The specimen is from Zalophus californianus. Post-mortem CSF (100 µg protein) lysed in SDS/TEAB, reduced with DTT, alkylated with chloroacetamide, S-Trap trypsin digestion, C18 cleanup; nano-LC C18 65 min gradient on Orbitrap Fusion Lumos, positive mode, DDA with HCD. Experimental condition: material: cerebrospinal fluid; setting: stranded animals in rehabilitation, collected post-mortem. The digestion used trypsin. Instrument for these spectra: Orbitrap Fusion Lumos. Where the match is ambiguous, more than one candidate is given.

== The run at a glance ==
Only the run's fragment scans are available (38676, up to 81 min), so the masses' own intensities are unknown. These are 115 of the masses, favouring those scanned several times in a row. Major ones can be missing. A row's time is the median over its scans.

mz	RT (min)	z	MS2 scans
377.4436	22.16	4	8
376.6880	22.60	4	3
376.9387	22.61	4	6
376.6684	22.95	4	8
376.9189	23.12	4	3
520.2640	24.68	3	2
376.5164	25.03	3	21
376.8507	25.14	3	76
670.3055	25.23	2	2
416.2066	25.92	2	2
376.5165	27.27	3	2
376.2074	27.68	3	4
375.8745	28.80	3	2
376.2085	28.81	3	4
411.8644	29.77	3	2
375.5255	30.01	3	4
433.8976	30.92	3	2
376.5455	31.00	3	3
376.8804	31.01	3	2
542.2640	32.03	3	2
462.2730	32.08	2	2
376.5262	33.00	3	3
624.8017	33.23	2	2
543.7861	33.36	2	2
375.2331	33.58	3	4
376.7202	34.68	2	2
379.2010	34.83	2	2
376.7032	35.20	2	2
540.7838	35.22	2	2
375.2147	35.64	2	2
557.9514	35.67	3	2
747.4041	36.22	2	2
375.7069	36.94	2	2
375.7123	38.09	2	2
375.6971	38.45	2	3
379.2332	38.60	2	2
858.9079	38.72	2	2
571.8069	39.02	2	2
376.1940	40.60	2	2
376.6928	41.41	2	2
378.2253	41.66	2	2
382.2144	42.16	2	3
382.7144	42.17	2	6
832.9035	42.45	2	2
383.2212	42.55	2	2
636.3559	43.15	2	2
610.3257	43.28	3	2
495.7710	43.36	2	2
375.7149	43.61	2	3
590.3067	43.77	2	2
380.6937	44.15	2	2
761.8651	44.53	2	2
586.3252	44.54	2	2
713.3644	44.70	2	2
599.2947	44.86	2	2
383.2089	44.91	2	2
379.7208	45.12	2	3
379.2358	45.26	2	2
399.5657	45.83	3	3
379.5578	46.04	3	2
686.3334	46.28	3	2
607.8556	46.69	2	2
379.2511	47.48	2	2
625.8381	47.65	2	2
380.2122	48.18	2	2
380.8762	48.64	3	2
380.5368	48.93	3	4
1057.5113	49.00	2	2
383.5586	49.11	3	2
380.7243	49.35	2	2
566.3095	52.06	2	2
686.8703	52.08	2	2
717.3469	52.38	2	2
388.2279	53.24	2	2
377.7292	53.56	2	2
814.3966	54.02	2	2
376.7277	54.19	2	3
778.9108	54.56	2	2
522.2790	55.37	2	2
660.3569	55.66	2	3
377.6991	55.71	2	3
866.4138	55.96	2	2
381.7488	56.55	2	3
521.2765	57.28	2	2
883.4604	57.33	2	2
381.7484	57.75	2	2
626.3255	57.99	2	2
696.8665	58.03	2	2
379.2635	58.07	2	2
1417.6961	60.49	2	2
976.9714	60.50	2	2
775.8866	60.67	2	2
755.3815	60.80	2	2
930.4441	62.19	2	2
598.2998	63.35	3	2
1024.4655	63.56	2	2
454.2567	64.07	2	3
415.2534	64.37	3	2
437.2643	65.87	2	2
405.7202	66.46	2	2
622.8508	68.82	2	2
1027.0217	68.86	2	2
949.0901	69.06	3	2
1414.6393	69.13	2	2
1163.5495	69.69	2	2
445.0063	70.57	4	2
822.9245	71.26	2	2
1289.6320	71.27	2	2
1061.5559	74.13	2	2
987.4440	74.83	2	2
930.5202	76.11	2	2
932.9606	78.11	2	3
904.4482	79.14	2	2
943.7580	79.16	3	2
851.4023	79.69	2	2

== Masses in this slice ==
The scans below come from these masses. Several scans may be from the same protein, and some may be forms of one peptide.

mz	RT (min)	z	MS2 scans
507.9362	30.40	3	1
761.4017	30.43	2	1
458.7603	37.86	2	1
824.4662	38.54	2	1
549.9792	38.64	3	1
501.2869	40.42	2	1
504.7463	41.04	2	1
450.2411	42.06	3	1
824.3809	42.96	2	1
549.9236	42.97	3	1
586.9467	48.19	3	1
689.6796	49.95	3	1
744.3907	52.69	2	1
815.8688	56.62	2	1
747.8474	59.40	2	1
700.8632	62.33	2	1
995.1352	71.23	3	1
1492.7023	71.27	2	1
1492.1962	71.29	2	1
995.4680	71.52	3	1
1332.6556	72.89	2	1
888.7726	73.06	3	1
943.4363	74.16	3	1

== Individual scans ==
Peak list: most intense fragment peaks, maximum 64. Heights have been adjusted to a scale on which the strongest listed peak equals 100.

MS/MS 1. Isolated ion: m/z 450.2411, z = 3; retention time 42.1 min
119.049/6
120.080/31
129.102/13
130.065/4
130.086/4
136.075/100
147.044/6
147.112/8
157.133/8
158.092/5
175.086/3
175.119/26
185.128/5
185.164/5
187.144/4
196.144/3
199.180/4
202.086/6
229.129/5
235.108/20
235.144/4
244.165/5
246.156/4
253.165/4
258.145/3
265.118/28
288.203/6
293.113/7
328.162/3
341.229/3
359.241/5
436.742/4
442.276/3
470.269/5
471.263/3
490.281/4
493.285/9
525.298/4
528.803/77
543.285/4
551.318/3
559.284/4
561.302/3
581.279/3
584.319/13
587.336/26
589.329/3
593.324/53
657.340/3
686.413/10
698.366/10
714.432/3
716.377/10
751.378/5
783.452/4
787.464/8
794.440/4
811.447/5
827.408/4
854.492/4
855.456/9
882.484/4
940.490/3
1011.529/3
Shortlist:
1. YEALREPMIAR, 99%
Ion assignments:
136.08	imm(Y)
157.13	int(AL-CO)
158.09	y1-NH3
175.12	y1
185.13	int(AL)
229.13	y2-NH3
246.16	y2
265.12	a2
293.11	b2
341.23	y3-H2O
359.24	y3
436.74	y7²⁺
470.27	int(EALR)
490.28	y4
493.29	y8²⁺
528.80	y9²⁺
584.32	y10-H2O²⁺
587.34	y5
593.32	y10²⁺
698.37	y6-H2O
716.38	y6
855.46	y7-NH3

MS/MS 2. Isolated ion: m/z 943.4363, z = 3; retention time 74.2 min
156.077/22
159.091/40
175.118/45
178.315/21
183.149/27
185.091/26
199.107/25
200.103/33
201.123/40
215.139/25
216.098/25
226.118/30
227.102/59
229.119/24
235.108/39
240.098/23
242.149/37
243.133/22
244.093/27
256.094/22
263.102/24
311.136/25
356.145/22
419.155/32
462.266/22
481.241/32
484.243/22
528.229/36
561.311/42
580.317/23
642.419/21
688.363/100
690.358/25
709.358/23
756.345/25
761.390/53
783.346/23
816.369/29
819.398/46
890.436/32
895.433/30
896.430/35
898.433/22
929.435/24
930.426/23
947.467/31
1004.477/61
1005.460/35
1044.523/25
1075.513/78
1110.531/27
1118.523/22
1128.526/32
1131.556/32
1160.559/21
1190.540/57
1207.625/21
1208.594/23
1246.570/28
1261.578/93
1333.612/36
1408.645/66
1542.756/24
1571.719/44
Shortlist:
1. QDLEDSLQAQQYFADANEAESWLR as its M+1 isotope, 98%
Ion assignments:
159.09	imm(W)
175.12	y1
216.10	a2
244.09	b2
561.31	y4
690.36	y5
761.39	y6
783.35	b7-H2O
890.44	y7
1004.48	y8
1005.46	y17-NH3²⁺
1075.51	y9
1128.53	b10
1190.54	y10
1261.58	y11
1408.65	y12
1571.72	y13

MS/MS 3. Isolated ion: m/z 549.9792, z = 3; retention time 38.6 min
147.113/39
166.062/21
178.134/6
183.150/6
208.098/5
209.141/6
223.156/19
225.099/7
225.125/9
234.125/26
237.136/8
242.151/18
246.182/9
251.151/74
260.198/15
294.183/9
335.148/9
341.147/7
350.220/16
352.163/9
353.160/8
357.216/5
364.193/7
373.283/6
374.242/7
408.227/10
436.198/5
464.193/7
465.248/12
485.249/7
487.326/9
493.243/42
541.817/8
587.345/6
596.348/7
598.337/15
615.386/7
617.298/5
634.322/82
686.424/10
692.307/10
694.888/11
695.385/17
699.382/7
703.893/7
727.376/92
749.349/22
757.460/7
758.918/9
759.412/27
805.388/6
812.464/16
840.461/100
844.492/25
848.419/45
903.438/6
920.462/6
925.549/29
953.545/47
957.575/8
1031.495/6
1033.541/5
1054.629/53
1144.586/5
Shortlist:
1. LQQSHPLSAAQIQVK, 99%
Ion assignments:
147.11	y1
225.13	b2-NH3
242.15	b2
246.18	y2
335.15	int(QSH-H2O)
353.16	int(QSH)
357.22	y3-NH3
374.24	y3
487.33	y4
587.35	y11-H2O²⁺
596.35	y11²⁺
615.39	y5
686.42	y6
694.89	y13-H2O²⁺
695.39	y13-NH3²⁺
703.89	y13²⁺
757.46	y7
758.92	y14-H2O²⁺
759.41	y14-NH3²⁺
844.49	y8
957.58	y9
1033.54	b10
1054.63	y10
1144.59	b11-NH3
Probable second peptide in the scan: LHVDPENFK, charge 2, m/z 549.78; its peaks: b2 251.15, y2 294.18, b3 350.22, y3 408.23, b4 465.25, y5 634.32, y6 749.35, b7 805.39, y7 848.42

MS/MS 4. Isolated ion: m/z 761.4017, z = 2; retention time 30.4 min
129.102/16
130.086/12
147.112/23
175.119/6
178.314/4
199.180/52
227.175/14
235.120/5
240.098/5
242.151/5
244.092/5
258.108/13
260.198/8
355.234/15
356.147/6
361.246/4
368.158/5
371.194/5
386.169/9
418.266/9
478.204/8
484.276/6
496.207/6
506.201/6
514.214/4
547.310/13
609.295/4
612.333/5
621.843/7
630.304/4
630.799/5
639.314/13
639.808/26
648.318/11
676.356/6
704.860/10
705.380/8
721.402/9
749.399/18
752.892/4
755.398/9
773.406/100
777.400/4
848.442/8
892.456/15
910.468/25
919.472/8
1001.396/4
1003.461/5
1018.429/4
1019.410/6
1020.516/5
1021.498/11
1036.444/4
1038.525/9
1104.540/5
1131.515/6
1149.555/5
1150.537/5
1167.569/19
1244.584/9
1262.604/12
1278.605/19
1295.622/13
Shortlist:
1. LIQEQHPEEGTIK, 99%
Ion assignments:
129.10	y1-H2O
130.09	y1-NH3
147.11	y1
199.18	a2
227.18	b2
235.12	int(HP)
240.10	int(QE-H2O)
242.15	int(IQ)
258.11	int(QE)
260.20	y2
355.23	b3
356.15	int(PEE)
361.25	y3
368.16	int(QEQ-H2O)
371.19	int(IQE)
386.17	int(QEQ)
418.27	y4
484.28	b4
514.21	int(PEEGT)
547.31	y5
612.33	b5
639.31	y11-H2O²⁺
639.81	y11-NH3²⁺
648.32	y11²⁺
676.36	y6
704.86	y12²⁺
721.40	a6
749.40	b6
752.89	p-NH3²⁺
755.40	y7-H2O
773.41	y7
892.46	y8-H2O
910.47	y8
1020.52	y9-H2O
1021.50	y9-NH3
1038.53	y9
1104.54	b9
1149.56	y10-H2O
1150.54	y10-NH3
1167.57	y10
1244.58	b11-H2O
1262.60	b11
1278.61	y11-NH3
1295.62	y11

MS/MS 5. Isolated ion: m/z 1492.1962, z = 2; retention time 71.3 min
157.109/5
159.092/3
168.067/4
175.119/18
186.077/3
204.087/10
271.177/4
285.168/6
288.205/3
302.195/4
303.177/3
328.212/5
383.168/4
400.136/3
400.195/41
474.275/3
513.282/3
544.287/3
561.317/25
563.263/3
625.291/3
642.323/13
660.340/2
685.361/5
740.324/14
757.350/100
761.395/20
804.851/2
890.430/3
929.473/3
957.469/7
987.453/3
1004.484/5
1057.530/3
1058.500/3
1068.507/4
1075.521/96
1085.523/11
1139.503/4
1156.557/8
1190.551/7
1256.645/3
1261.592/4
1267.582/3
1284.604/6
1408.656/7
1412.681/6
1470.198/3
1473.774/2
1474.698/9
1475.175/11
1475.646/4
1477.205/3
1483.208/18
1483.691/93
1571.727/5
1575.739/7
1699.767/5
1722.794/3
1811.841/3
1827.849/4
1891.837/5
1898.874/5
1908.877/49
Shortlist:
1. RQDLEDSLQAQQYFADANEAESWLR, 99%
Ion assignments:
157.11	y1-H2O
159.09	imm(W)
175.12	y1
271.18	y2-NH3
285.17	b2
288.21	y2
383.17	b3-NH3
400.20	b3
513.28	b4
544.29	y4-NH3
561.32	y4
625.29	b5-NH3
642.32	b5
740.32	b6-NH3
757.35	b6
761.40	y6
890.43	y7
929.47	a8
957.47	b8
987.45	y8-NH3
1004.48	y8
1057.53	a9
1058.50	y9-NH3
1068.51	b9-NH3
1075.52	y9
1085.52	b9
1156.56	b10
1190.55	y10
1261.59	y11
1267.58	b11-NH3
1284.60	b11
1408.66	y12
1412.68	b12
1483.21	p-H2O²⁺
1483.69	p-NH3²⁺
1571.73	y13
1575.74	b13
1699.77	y14
1722.79	b14
1827.85	y15
1891.84	b16-NH3
1898.87	y16
1908.88	b16

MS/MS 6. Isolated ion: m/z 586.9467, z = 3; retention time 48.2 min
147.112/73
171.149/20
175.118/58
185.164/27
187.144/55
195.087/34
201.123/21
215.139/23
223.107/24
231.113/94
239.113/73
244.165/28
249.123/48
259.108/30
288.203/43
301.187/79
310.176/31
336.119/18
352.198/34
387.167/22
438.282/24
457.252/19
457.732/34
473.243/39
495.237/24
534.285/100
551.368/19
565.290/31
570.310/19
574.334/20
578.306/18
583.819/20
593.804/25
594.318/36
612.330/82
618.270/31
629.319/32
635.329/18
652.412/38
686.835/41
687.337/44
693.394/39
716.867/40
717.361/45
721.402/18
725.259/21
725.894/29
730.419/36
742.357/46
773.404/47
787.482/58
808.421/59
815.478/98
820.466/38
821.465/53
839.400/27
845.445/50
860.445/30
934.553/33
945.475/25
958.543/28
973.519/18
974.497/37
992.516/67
Shortlist:
1. (pyro)-QFQDAGHFDAENIRK, 99%
Ion assignments:
147.11	y1
231.11	a2
259.11	b2
387.17	b3
565.29	y9²⁺
593.80	y10²⁺
629.32	y11²⁺
686.84	y12²⁺
687.34	y12²⁺ isotope
730.42	y6
742.36	y13-NH3²⁺
845.45	y7
974.50	y8-H2O
992.52	y8
Probable second peptide in the scan: RPAILTYHDVGLNYK, charge 3, m/z 587.32; its peaks: y2 310.18, b4 438.28, b5 551.37, b6 652.41, y6 693.39, y7 808.42, b7 815.48, y8 945.48

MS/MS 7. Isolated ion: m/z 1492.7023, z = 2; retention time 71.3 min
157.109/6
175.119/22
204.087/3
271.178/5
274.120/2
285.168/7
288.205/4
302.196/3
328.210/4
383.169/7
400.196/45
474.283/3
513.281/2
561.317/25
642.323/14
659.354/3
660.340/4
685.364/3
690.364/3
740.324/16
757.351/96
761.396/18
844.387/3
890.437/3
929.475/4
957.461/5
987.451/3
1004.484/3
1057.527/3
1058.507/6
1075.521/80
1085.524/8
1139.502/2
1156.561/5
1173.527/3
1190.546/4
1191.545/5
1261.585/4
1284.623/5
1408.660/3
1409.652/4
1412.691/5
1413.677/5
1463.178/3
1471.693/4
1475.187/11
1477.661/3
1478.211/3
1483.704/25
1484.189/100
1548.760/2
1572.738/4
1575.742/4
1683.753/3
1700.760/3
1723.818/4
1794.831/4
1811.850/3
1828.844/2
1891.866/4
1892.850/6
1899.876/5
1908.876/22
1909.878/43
Shortlist:
1. RQDLEDSLQAQQYFADANEAESWLR as its M+1 isotope, 50%
2. RQDLEDSLQAQQ(deam)YFADANEAESWLR, 50%
Ion assignments, assuming the first:
157.11	y1-H2O
175.12	y1
271.18	y2-NH3
274.12	int(SW)
285.17	b2
288.21	y2
383.17	b3-NH3
400.20	b3
474.28	y3
513.28	b4
561.32	y4
642.32	b5
690.36	y5
740.32	b6-NH3
757.35	b6
761.40	y6
844.39	b7
890.44	y7
929.48	a8
957.46	b8
987.45	y8-NH3
1004.48	y8
1057.53	a9
1058.51	y9-NH3
1075.52	y9
1085.52	b9
1156.56	b10
1173.53	y10-NH3
1190.55	y10
1191.55	y10 isotope
1261.59	y11
1284.62	b11
1408.66	y12
1409.65	y12 isotope
1412.69	b12
1483.70	p-NH3²⁺
1575.74	b13
1891.87	b16-NH3
1908.88	b16
1909.88	b16 isotope

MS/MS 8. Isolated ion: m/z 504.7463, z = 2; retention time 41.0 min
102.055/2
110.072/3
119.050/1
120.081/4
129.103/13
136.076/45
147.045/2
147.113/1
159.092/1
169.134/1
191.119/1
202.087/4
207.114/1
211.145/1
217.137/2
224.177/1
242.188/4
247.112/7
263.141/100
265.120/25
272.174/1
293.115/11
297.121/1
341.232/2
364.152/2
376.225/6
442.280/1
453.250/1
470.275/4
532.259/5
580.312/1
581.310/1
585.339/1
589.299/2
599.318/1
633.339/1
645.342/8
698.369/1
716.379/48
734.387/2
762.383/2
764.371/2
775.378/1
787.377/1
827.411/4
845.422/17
Shortlist:
1. YEALREPM, 99%
Ion assignments:
102.06	imm(E)
136.08	imm(Y)
247.11	y2
265.12	a2
293.12	b2
341.23	int(ALR)
364.15	b3
470.28	int(EALR)
532.26	y4
633.34	b5
645.34	y5
698.37	y6-H2O
716.38	y6
734.39	a6
762.38	b6
827.41	y7-H2O
845.42	y7

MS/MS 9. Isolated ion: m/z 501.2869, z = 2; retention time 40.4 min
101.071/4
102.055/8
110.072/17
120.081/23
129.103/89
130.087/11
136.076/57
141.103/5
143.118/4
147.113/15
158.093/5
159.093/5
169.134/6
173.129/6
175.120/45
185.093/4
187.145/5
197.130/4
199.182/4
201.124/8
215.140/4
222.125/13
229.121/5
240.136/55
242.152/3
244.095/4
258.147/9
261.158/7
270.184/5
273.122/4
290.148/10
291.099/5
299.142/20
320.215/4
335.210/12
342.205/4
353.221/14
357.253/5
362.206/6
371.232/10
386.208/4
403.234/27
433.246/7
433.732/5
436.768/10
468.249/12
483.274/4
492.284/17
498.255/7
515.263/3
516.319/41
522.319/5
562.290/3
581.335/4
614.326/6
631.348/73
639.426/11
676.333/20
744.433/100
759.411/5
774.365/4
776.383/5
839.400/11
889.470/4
Shortlist:
1. EKLDILDR, 99%
Ion assignments:
102.06	a1
158.09	y1-NH3
175.12	y1
201.12	int(LD-CO)
229.12	int(LD)
240.14	b2-H2O
258.15	b2
273.12	y2-NH3
290.15	y2
342.21	int(LDI)
353.22	b3-H2O
371.23	b3
386.21	y3-NH3
403.23	y3
436.77	y7²⁺
468.25	b4-H2O
492.28	p-H2O²⁺
516.32	y4
581.34	b5-H2O
614.33	y5-NH3
631.35	y5
744.43	y6

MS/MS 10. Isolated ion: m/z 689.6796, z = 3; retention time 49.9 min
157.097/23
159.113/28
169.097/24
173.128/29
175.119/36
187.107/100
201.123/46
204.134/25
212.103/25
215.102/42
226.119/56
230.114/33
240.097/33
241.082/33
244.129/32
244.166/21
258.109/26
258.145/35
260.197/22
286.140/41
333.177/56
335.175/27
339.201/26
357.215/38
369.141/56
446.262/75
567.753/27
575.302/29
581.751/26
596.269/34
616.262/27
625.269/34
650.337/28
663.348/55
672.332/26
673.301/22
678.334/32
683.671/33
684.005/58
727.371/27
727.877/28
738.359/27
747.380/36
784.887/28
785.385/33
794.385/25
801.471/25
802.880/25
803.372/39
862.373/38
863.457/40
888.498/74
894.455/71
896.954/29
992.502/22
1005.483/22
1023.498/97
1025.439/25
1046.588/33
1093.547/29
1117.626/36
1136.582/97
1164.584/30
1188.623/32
Shortlist:
1. QEQIDHQYHSLLELGEK, 99%
Ion assignments:
230.11	a2
240.10	b2-H2O
241.08	b2-NH3
258.11	b2
258.15	y2-H2O
333.18	y3
369.14	b3-NH3
446.26	y4
575.30	y5
581.75	b9-NH3²⁺
596.27	b5-H2O
625.27	b10-NH3²⁺
650.34	y11-NH3²⁺
683.67	p-H2O³⁺
684.01	p-NH3³⁺
727.37	y12²⁺
727.88	y12²⁺ isotope
738.36	b12-NH3²⁺
784.89	y13²⁺
785.39	y13²⁺ isotope
801.47	y7
802.88	b13-NH3²⁺
862.37	b7-NH3
888.50	y8
896.95	y15-NH3²⁺
1025.44	b8-NH3
1188.62	y10

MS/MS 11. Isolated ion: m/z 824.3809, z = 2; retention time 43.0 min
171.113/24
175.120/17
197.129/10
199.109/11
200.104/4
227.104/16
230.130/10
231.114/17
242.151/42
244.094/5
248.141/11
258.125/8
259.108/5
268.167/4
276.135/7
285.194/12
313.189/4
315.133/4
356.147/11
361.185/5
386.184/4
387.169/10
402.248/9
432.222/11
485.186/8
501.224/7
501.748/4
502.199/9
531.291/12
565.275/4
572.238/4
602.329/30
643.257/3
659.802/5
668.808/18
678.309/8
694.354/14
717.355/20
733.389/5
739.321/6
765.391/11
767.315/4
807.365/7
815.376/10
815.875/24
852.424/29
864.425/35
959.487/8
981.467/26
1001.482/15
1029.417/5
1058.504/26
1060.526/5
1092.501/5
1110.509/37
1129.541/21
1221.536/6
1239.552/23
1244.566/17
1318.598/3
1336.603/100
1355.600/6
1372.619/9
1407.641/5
Shortlist:
1. QFQDAGHFDAENIR, 99%
Ion assignments:
175.12	y1
244.09	int(DAG)
248.14	a2
258.13	b2-H2O
259.11	b2-NH3
276.14	b2
315.13	int(QDA)
386.18	b3-H2O
387.17	b3-NH3
402.25	y3
502.20	b4-NH3
531.29	y4
565.28	y10²⁺
602.33	y5
678.31	y12-NH3²⁺
717.36	y6
767.32	b7-NH3
815.38	p-H2O²⁺
815.88	p-NH3²⁺
864.43	y7
1001.48	y8
1029.42	b9-NH3
1058.50	y9
1129.54	y10
1244.57	y11
1355.60	y12-NH3
1372.62	y12
Probable second peptide in the scan: LGAAPEEESAYVAGER, charge 2, m/z 824.90; its peaks: b2 171.11, b3 242.15, b4 313.19, y3 361.19, y4 432.22, y6 694.35, y7 765.39, y8 852.42, y9 981.47, y10 1110.51, y11 1239.55, y12 1336.60, y13 1407.64

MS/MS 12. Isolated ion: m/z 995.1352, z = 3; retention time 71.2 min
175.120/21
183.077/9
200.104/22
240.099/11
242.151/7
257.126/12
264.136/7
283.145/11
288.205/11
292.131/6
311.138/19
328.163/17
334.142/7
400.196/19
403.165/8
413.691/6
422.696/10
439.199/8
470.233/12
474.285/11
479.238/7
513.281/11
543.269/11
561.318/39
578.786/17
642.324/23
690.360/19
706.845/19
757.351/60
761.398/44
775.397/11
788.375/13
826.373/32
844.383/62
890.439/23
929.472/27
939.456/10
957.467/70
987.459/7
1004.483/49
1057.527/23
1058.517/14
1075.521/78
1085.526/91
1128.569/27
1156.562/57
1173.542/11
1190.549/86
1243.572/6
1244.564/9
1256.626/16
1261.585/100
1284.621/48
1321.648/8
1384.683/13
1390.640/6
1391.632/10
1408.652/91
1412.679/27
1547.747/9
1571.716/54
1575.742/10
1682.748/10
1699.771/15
The same neutral mass as scan 5, at another charge and at about the same time. The peaks in common include that scan's y7, y8, y9, y10, y11, y12, y13 and y14.
Shortlist:
1. RQDLEDSLQAQQYFADANEAESWLR, 99%
Ion assignments:
175.12	y1
200.10	int(QA)
242.15	int(LQ)
257.13	int(QQ)
264.14	int(QY-CO)
283.15	int(YF-CO)
288.21	y2
292.13	int(QY)
311.14	int(YF)
328.16	int(QAQ)
334.14	int(FAD)
400.20	b3
403.17	int(ESW)
413.69	b7-H2O²⁺
422.70	b7²⁺
439.20	int(QYF)
470.23	b8-H2O²⁺
474.29	y3
479.24	b8²⁺
513.28	b4
543.27	b9²⁺
561.32	y4
578.79	b10²⁺
642.32	b5
690.36	y5
706.85	b12²⁺
757.35	b6
761.40	y6
788.38	b13²⁺
826.37	b7-H2O
844.38	b7
890.44	y7
929.47	a8
939.46	b8-H2O
957.47	b8
987.46	y8-NH3
1004.48	y8
1057.53	a9
1075.52	y9
1085.53	b9
1128.57	a10
1156.56	b10
1190.55	y10
1243.57	y11-H2O
1244.56	y11-NH3
1256.63	a11
1261.59	y11
1284.62	b11
1384.68	a12
1390.64	y12-H2O
1391.63	y12-NH3
1408.65	y12
1412.68	b12
1547.75	a13
1571.72	y13
1575.74	b13
1682.75	y14-NH3
1699.77	y14

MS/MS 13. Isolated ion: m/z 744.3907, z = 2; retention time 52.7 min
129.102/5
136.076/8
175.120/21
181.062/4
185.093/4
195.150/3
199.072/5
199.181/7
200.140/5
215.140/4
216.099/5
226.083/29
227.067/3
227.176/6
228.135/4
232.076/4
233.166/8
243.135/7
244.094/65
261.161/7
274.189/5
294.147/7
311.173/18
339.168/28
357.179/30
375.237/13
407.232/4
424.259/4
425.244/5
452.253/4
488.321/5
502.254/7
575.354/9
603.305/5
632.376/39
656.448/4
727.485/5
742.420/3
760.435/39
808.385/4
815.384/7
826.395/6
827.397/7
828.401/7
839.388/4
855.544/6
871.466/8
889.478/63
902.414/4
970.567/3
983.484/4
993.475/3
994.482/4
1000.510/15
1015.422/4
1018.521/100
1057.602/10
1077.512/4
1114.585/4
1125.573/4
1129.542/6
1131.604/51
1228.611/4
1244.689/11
Shortlist:
1. ENLLEEQGSITVR, 99%
Ion assignments:
175.12	y1
199.18	int(LL-CO)
200.14	int(NL-CO)
215.14	int(IT)
216.10	a2
226.08	b2-H2O
227.07	b2-NH3
227.18	int(LL)
228.14	int(NL)
243.14	int(LE)
244.09	b2
274.19	y2
339.17	b3-H2O
357.18	b3
375.24	y3
452.25	b4-H2O
488.32	y4
575.35	y5
632.38	y6
742.42	y7-H2O
760.44	y7
839.39	b7-NH3
871.47	y8-H2O
889.48	y8
1000.51	y9-H2O
1018.52	y9
1114.59	y10-NH3
1131.60	y10
1244.69	y11

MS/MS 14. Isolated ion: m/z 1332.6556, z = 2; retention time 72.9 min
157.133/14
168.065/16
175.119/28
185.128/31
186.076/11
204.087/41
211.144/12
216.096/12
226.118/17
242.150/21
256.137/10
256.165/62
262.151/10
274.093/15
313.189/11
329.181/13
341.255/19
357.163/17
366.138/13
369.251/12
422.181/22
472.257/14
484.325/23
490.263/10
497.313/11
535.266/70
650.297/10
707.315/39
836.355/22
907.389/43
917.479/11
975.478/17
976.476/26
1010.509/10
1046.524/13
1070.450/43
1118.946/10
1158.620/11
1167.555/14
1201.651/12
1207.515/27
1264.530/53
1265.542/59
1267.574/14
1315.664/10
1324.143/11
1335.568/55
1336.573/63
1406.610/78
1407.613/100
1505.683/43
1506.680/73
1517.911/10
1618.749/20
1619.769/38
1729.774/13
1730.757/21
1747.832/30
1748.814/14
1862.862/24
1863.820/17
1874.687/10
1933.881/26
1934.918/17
Shortlist:
1. IAALQSFADQLVAAGHYAEGDIC(cam)SR as its M+1 isotope, 85%
2. IAALQSFADQ(deam)LVAAGHYAEGDIC(cam)SR, 10%
Ion assignments, assuming the first:
157.13	a2
175.12	y1
185.13	b2
216.10	int(QS)
242.15	int(LQ)
256.17	b3
262.15	y2
313.19	int(ALQ)
329.18	int(LQS)
341.26	a4
369.25	b4
422.18	y3
497.31	b5
535.27	y4
650.30	y5
707.32	y6
836.36	y7
907.39	y8
917.48	b9
1070.45	y9
1158.62	b11
1207.52	y10
1264.53	y11
1265.54	y11 isotope
1335.57	y12
1336.57	y12 isotope
1406.61	y13
1407.61	y13 isotope
1505.68	y14
1506.68	y14 isotope
1618.75	y15
1729.77	y16-NH3

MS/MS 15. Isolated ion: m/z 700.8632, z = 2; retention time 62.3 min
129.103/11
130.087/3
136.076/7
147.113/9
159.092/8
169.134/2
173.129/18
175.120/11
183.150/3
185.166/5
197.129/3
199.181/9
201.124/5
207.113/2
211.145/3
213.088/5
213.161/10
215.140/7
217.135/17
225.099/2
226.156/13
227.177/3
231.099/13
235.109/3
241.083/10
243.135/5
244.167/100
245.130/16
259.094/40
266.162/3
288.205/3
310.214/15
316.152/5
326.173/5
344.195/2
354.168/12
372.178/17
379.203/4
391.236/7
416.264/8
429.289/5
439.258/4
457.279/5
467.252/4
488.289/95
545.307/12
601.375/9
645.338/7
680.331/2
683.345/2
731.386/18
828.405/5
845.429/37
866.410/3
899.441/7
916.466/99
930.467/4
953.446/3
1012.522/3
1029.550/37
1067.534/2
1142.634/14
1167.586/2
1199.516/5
Shortlist:
1. EELIANWEQIR, 99%
Ion assignments:
159.09	imm(W)
175.12	y1
199.18	int(LI-CO)
215.14	int(EL-CO)
227.18	int(LI)
231.10	a2
241.08	b2-H2O
243.14	int(EL)
259.09	b2
288.21	y2
354.17	b3-H2O
372.18	b3
416.26	y3
467.25	b4-H2O
545.31	y4
731.39	y5
828.41	y6-NH3
845.43	y6
899.44	y7-NH3
916.47	y7
1012.52	y8-NH3
1029.55	y8
1142.63	y9

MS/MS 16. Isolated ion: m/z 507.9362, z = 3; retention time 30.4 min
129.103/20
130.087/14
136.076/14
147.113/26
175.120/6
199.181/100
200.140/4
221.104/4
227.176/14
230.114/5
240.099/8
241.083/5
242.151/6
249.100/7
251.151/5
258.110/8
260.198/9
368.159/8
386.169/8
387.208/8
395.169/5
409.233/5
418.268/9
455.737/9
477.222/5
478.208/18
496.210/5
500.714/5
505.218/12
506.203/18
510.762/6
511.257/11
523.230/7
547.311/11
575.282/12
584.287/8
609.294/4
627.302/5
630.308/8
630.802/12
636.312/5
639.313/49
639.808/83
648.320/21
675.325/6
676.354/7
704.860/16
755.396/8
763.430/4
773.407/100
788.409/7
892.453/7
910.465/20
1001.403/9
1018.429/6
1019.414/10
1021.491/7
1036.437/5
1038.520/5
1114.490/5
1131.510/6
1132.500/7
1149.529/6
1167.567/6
Same neutral mass as scan 4, in a different charge state and at about the same time. Shared peaks include scan 4's y5, y6, y7, y8, y9, y10, y11²⁺ and y12²⁺.
Shortlist:
1. LIQEQHPEEGTIK, 99%
Ion assignments:
129.10	y1-H2O
130.09	y1-NH3
147.11	y1
199.18	a2
227.18	b2
230.11	int(QE-CO)
240.10	int(QE-H2O)
242.15	int(IQ)
258.11	int(QE)
260.20	y2
368.16	int(QEQ-H2O)
386.17	int(QEQ)
387.21	y7²⁺
395.17	int(EQH)
418.27	y4
455.74	y8²⁺
510.76	y9-H2O²⁺
511.26	y9-NH3²⁺
523.23	int(QEQH)
547.31	y5
575.28	y10-H2O²⁺
584.29	y10²⁺
627.30	int(PEEGTI)
639.31	y11-H2O²⁺
639.81	y11-NH3²⁺
648.32	y11²⁺
676.35	y6
704.86	y12²⁺
755.40	y7-H2O
773.41	y7
892.45	y8-H2O
910.47	y8
1021.49	y9-NH3
1038.52	y9
1167.57	y10

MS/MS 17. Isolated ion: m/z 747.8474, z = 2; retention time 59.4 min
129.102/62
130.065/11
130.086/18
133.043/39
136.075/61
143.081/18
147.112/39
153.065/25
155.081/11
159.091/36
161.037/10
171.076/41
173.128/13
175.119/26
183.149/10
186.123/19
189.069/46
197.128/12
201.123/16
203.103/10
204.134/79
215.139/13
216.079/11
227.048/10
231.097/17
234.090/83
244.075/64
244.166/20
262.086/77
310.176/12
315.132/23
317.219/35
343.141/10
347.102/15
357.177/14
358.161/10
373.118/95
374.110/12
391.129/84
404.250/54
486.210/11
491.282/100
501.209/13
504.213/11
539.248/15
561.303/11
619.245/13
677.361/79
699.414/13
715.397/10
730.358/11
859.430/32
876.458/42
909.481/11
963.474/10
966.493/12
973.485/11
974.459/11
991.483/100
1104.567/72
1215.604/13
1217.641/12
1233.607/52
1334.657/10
Shortlist:
1. C(cam)TELDQAWSSLGK, 99%
Ion assignments:
129.10	y1-H2O
130.09	y1-NH3
133.04	a1
147.11	y1
159.09	imm(W)
173.13	int(SL-CO)
186.12	y2-H2O
201.12	int(SL)
203.10	int(TE-CO)
204.13	y2
231.10	int(TE)
234.09	a2
244.08	b2-H2O
262.09	b2
315.13	int(DQA)
317.22	y3
357.18	int(LDQ)
358.16	int(ELD)
373.12	b3-H2O
391.13	b3
404.25	y4
491.28	y5
501.21	int(DQAW)
504.21	b4
619.25	b5
677.36	y6
859.43	y8-NH3
876.46	y8
974.46	y9-NH3
991.48	y9
1104.57	y10
1215.60	y11-H2O
1233.61	y11
1334.66	y12

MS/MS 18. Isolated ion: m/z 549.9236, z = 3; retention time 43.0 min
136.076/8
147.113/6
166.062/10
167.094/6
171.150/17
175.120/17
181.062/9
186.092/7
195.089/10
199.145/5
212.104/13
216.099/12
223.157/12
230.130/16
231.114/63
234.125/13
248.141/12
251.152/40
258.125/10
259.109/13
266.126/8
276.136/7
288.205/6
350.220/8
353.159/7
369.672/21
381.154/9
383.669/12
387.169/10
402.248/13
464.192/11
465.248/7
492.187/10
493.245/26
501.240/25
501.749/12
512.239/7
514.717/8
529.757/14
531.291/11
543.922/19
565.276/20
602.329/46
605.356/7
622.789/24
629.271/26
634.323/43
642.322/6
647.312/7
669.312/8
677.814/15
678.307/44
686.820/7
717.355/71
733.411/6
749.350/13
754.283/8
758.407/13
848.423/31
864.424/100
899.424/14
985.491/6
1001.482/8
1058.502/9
The same neutral mass as scan 11, at another charge and at about the same time. Shared peaks include scan 11's y3, y4, y5, y6, y7, y8, y9 and y10²⁺.
Shortlist:
1. QFQDAGHFDAENIR, 99%
Ion assignments:
167.09	int(GH-CO)
175.12	y1
195.09	int(GH)
248.14	a2
258.13	b2-H2O
259.11	b2-NH3
266.13	int(AGH)
276.14	b2
288.21	y2
381.15	int(DAGH)
383.67	b7-H2O²⁺
387.17	b3-NH3
402.25	y3
514.72	b9-H2O²⁺
529.76	y9²⁺
531.29	y4
543.92	p-H2O³⁺
565.28	y10²⁺
602.33	y5
622.79	y11²⁺
629.27	b6-H2O
677.81	y12-H2O²⁺
678.31	y12-NH3²⁺
686.82	y12²⁺
717.36	y6
864.42	y7
1001.48	y8
1058.50	y9
Probable second peptide in the scan: LHVDPENFK, charge 2, m/z 549.78; its peaks: y1 147.11, b2 251.15, b3 350.22, b4 465.25, y5 634.32, y6 749.35, y7 848.42

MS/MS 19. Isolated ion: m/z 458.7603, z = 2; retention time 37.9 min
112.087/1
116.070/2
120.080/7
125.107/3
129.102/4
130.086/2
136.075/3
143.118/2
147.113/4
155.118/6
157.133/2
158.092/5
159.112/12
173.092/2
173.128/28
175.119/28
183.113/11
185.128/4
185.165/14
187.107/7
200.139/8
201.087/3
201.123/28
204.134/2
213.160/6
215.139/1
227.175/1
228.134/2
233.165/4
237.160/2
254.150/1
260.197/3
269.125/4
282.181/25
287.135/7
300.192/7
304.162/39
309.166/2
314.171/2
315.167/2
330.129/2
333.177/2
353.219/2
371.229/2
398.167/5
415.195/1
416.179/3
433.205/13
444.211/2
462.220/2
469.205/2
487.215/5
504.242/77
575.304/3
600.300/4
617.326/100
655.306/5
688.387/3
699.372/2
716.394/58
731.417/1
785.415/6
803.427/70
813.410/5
Shortlist:
1. LSVLAEER, 99%
Ion assignments:
112.09	imm(R-NH3)
157.13	int(LA-CO)
158.09	y1-NH3
159.11	int(SV-CO)
173.09	int(AE-CO)
173.13	a2
175.12	y1
183.11	b2-H2O
185.13	int(LA)
185.17	int(VL-CO)
187.11	int(SV)
201.09	int(AE)
201.12	b2
213.16	int(VL)
282.18	b3-H2O
287.14	y2-NH3
300.19	b3
304.16	y2
309.17	y5²⁺
314.17	int(LAE)
330.13	int(AEE)
371.23	int(SVLA)
415.20	y3-H2O
416.18	y3-NH3
433.21	y3
487.22	y4-NH3
504.24	y4
600.30	y5-NH3
617.33	y5
699.37	y6-NH3
716.39	y6
785.42	y7-H2O
803.43	y7

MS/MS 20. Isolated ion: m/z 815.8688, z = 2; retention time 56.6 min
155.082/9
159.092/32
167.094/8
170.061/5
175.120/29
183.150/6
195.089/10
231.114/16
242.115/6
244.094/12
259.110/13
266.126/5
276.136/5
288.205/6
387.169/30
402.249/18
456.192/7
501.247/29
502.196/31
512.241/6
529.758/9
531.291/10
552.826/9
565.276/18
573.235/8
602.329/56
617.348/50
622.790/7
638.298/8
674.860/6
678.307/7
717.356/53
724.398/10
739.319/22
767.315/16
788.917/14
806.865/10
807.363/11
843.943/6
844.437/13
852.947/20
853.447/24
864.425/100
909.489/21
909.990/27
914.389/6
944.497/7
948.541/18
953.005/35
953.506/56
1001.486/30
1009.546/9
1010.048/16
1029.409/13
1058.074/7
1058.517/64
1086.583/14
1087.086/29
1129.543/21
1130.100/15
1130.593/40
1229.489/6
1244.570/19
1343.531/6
Against scan 11, this peptide measures about 17.02 Da lighter. The peaks in common include that scan's y5, y6, y7, y8, y9, y10, y10²⁺ and y11. Moved by the same mass: scan 11's b2 to 259.11.
Shortlist:
1. (pyro)-QFQDAGHFDAENIR, 99%
Ion assignments:
167.09	int(GH-CO)
175.12	y1
195.09	int(GH)
231.11	a2
244.09	int(QD)
259.11	b2
266.13	int(AGH)
276.14	int(FQ)
288.21	y2
387.17	b3
402.25	y3
501.25	y8²⁺
502.20	b4
529.76	y9²⁺
531.29	y4
565.28	y10²⁺
573.24	b5
602.33	y5
622.79	y11²⁺
678.31	y12-NH3²⁺
717.36	y6
739.32	a7
767.32	b7
806.87	p-H2O²⁺
807.36	p-NH3²⁺
864.43	y7
914.39	b8
1001.49	y8
1029.41	b9
1058.52	y9
1129.54	y10
1229.49	b11
1244.57	y11
1343.53	b12

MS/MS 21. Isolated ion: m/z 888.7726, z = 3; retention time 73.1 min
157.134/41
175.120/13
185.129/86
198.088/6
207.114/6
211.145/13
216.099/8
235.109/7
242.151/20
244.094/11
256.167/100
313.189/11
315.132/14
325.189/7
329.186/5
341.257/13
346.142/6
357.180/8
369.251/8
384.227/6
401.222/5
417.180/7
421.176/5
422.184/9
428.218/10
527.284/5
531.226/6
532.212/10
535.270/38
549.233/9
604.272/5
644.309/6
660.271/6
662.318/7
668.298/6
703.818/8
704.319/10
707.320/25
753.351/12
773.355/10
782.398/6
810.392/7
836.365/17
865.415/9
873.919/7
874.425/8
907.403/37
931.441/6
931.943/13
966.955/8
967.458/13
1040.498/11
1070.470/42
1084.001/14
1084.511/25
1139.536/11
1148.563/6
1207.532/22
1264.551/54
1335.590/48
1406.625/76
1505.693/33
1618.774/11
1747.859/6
Shortlist:
1. IAALQSFADQLVAAGHYAEGDIC(cam)SR as its M+1 isotope, 99%
Ion assignments:
157.13	a2
175.12	y1
185.13	b2
198.09	int(QS-H2O)
207.11	int(SF-CO)
216.10	int(QS)
235.11	int(SF)
242.15	int(LQ)
244.09	int(DQ)
256.17	b3
313.19	int(ALQ)
315.13	int(ADQ)
329.19	int(LQS)
341.26	a4
357.18	int(DQL)
369.25	b4
384.23	int(AALQ)
421.18	int(SFAD)
422.18	y3
428.22	int(ADQL)
535.27	y4
604.27	y10²⁺
668.30	y12²⁺
703.82	y13²⁺
704.32	y13²⁺ isotope
707.32	y6
753.35	y14²⁺
836.37	y7
865.42	y16-NH3²⁺
873.92	y16²⁺
874.43	y16²⁺ isotope
907.40	y8
931.44	y17²⁺
931.94	y17²⁺ isotope
966.96	y18²⁺
967.46	y18²⁺ isotope
1040.50	y19²⁺
1070.47	y9
1084.00	y20²⁺
1084.51	y20²⁺ isotope
1139.54	y21-NH3²⁺
1207.53	y10
1264.55	y11
1335.59	y12
1406.63	y13
1505.69	y14
1618.77	y15

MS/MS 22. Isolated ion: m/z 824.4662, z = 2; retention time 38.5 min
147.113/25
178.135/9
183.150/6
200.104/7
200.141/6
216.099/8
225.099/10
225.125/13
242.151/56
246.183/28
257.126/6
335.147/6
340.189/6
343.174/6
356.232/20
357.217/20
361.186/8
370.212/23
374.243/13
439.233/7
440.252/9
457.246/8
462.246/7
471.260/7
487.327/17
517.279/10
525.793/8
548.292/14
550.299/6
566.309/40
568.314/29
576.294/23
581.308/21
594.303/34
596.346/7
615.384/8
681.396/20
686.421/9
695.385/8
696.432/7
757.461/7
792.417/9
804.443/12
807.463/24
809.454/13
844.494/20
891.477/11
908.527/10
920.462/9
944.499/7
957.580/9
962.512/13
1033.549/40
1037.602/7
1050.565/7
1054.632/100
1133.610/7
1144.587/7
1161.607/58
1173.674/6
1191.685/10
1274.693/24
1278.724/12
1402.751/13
The same neutral mass as scan 3, at another charge and at about the same time. Recurring here: scan 3's y4, y5, y6, y7, y8, y9, y10 and y11²⁺.
Shortlist:
1. LQQSHPLSAAQIQVK, 99%
Ion assignments:
147.11	y1
200.10	int(AQ)
216.10	int(QS)
225.10	int(SH)
225.13	b2-NH3
242.15	b2
246.18	y2
257.13	int(QQ)
356.23	y3-H2O
357.22	y3-NH3
370.21	b3
374.24	y3
439.23	b4-H2O
440.25	int(PLSAA)
457.25	b4
487.33	y4
517.28	b10²⁺
566.31	a5
568.31	int(PLSAAQ)
576.29	b5-H2O
581.31	b11²⁺
594.30	b5
596.35	y11²⁺
615.38	y5
686.42	y6
695.39	y13-NH3²⁺
757.46	y7
804.44	b7
844.49	y8
891.48	b8
944.50	b9-H2O
957.58	y9
962.51	b9
1033.55	b10
1037.60	y10-NH3
1054.63	y10
1133.61	a11
1144.59	b11-NH3
1161.61	b11
1173.67	y11-H2O
1191.69	y11
1274.69	b12
1278.72	y12
1402.75	b13

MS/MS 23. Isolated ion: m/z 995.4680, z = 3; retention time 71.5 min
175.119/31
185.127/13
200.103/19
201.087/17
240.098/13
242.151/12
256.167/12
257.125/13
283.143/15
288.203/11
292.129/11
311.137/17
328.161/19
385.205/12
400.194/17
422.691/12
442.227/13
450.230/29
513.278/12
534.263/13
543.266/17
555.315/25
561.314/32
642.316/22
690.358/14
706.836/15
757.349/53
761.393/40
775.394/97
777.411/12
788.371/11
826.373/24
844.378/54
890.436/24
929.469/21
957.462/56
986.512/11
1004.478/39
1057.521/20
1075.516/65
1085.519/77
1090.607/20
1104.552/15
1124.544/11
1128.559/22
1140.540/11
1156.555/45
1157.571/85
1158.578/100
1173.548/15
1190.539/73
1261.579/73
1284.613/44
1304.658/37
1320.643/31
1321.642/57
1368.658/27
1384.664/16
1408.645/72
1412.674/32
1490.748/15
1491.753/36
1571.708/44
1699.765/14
Shortlist:
1. RQDLEDSLQAQQYFADANEAESWLR as its M+1 isotope, 99%
Ion assignments:
175.12	y1
200.10	int(QA)
201.09	int(EA)
242.15	int(LQ)
257.13	int(QQ)
283.14	int(YF-CO)
288.20	y2
292.13	int(QY)
311.14	int(YF)
328.16	int(QAQ)
400.19	b3
422.69	b7²⁺
513.28	b4
534.26	b9-H2O²⁺
543.27	b9²⁺
561.31	y4
642.32	b5
690.36	y5
706.84	b12²⁺
757.35	b6
761.39	y6
788.37	b13²⁺
826.37	b7-H2O
844.38	b7
890.44	y7
929.47	a8
957.46	b8
1004.48	y8
1057.52	a9
1075.52	y9
1085.52	b9
1128.56	a10
1156.56	b10
1190.54	y10
1261.58	y11
1284.61	b11
1408.65	y12
1412.67	b12
1571.71	y13
1699.77	y14

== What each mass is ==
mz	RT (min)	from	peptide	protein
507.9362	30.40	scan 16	LIQEQHPEEGTIK	SPTAN1
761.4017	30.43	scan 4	LIQEQHPEEGTIK	SPTAN1
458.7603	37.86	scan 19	LSVLAEER	SPTAN1
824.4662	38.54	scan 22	LQQSHPLSAAQIQVK	SPTAN1
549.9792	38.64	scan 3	LQQSHPLSAAQIQVK	SPTAN1
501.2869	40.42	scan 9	EKLDILDR	SPTAN1
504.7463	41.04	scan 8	YEALREPM	SPTAN1
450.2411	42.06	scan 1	YEALREPMIAR	SPTAN1
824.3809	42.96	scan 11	QFQDAGHFDAENIR	SPTAN1
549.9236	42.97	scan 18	QFQDAGHFDAENIR	SPTAN1
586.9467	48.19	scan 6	(pyro)-QFQDAGHFDAENIRK	SPTAN1
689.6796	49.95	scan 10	QEQIDHQYHSLLELGEK	a variant or close relative of SPTAN1
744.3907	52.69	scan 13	ENLLEEQGSITVR	SPTAN1
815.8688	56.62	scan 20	(pyro)-QFQDAGHFDAENIR	SPTAN1
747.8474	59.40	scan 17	C(cam)TELDQAWSSLGK	SPTAN1
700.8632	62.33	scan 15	EELIANWEQIR	SPTAN1
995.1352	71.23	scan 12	RQDLEDSLQAQQYFADANEAESWLR	SPTAN1
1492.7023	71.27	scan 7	RQDLEDSLQAQQYFADANEAESWLR as its M+1 isotope (uncertain)	SPTAN1
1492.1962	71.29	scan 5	RQDLEDSLQAQQYFADANEAESWLR	SPTAN1
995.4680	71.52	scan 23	RQDLEDSLQAQQYFADANEAESWLR as its M+1 isotope	SPTAN1
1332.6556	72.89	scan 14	IAALQSFADQLVAAGHYAEGDIC(cam)SR as its M+1 isotope	SPTAN1
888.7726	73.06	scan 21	IAALQSFADQLVAAGHYAEGDIC(cam)SR as its M+1 isotope	SPTAN1
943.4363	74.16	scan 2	QDLEDSLQAQQYFADANEAESWLR as its M+1 isotope	SPTAN1

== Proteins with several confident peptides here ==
- Scans 1, 2, 3, 4, 5, 6, 7, 8, 9, 10, 11, 12, 13, 14, 15, 16, 17, 18, 19, 20, 21, 22 and 23: 15 peptides of Spectrin alpha chain, non-erythrocytic 1 (SPTAN1, A0A6J2F0Q8) or of its close relatives.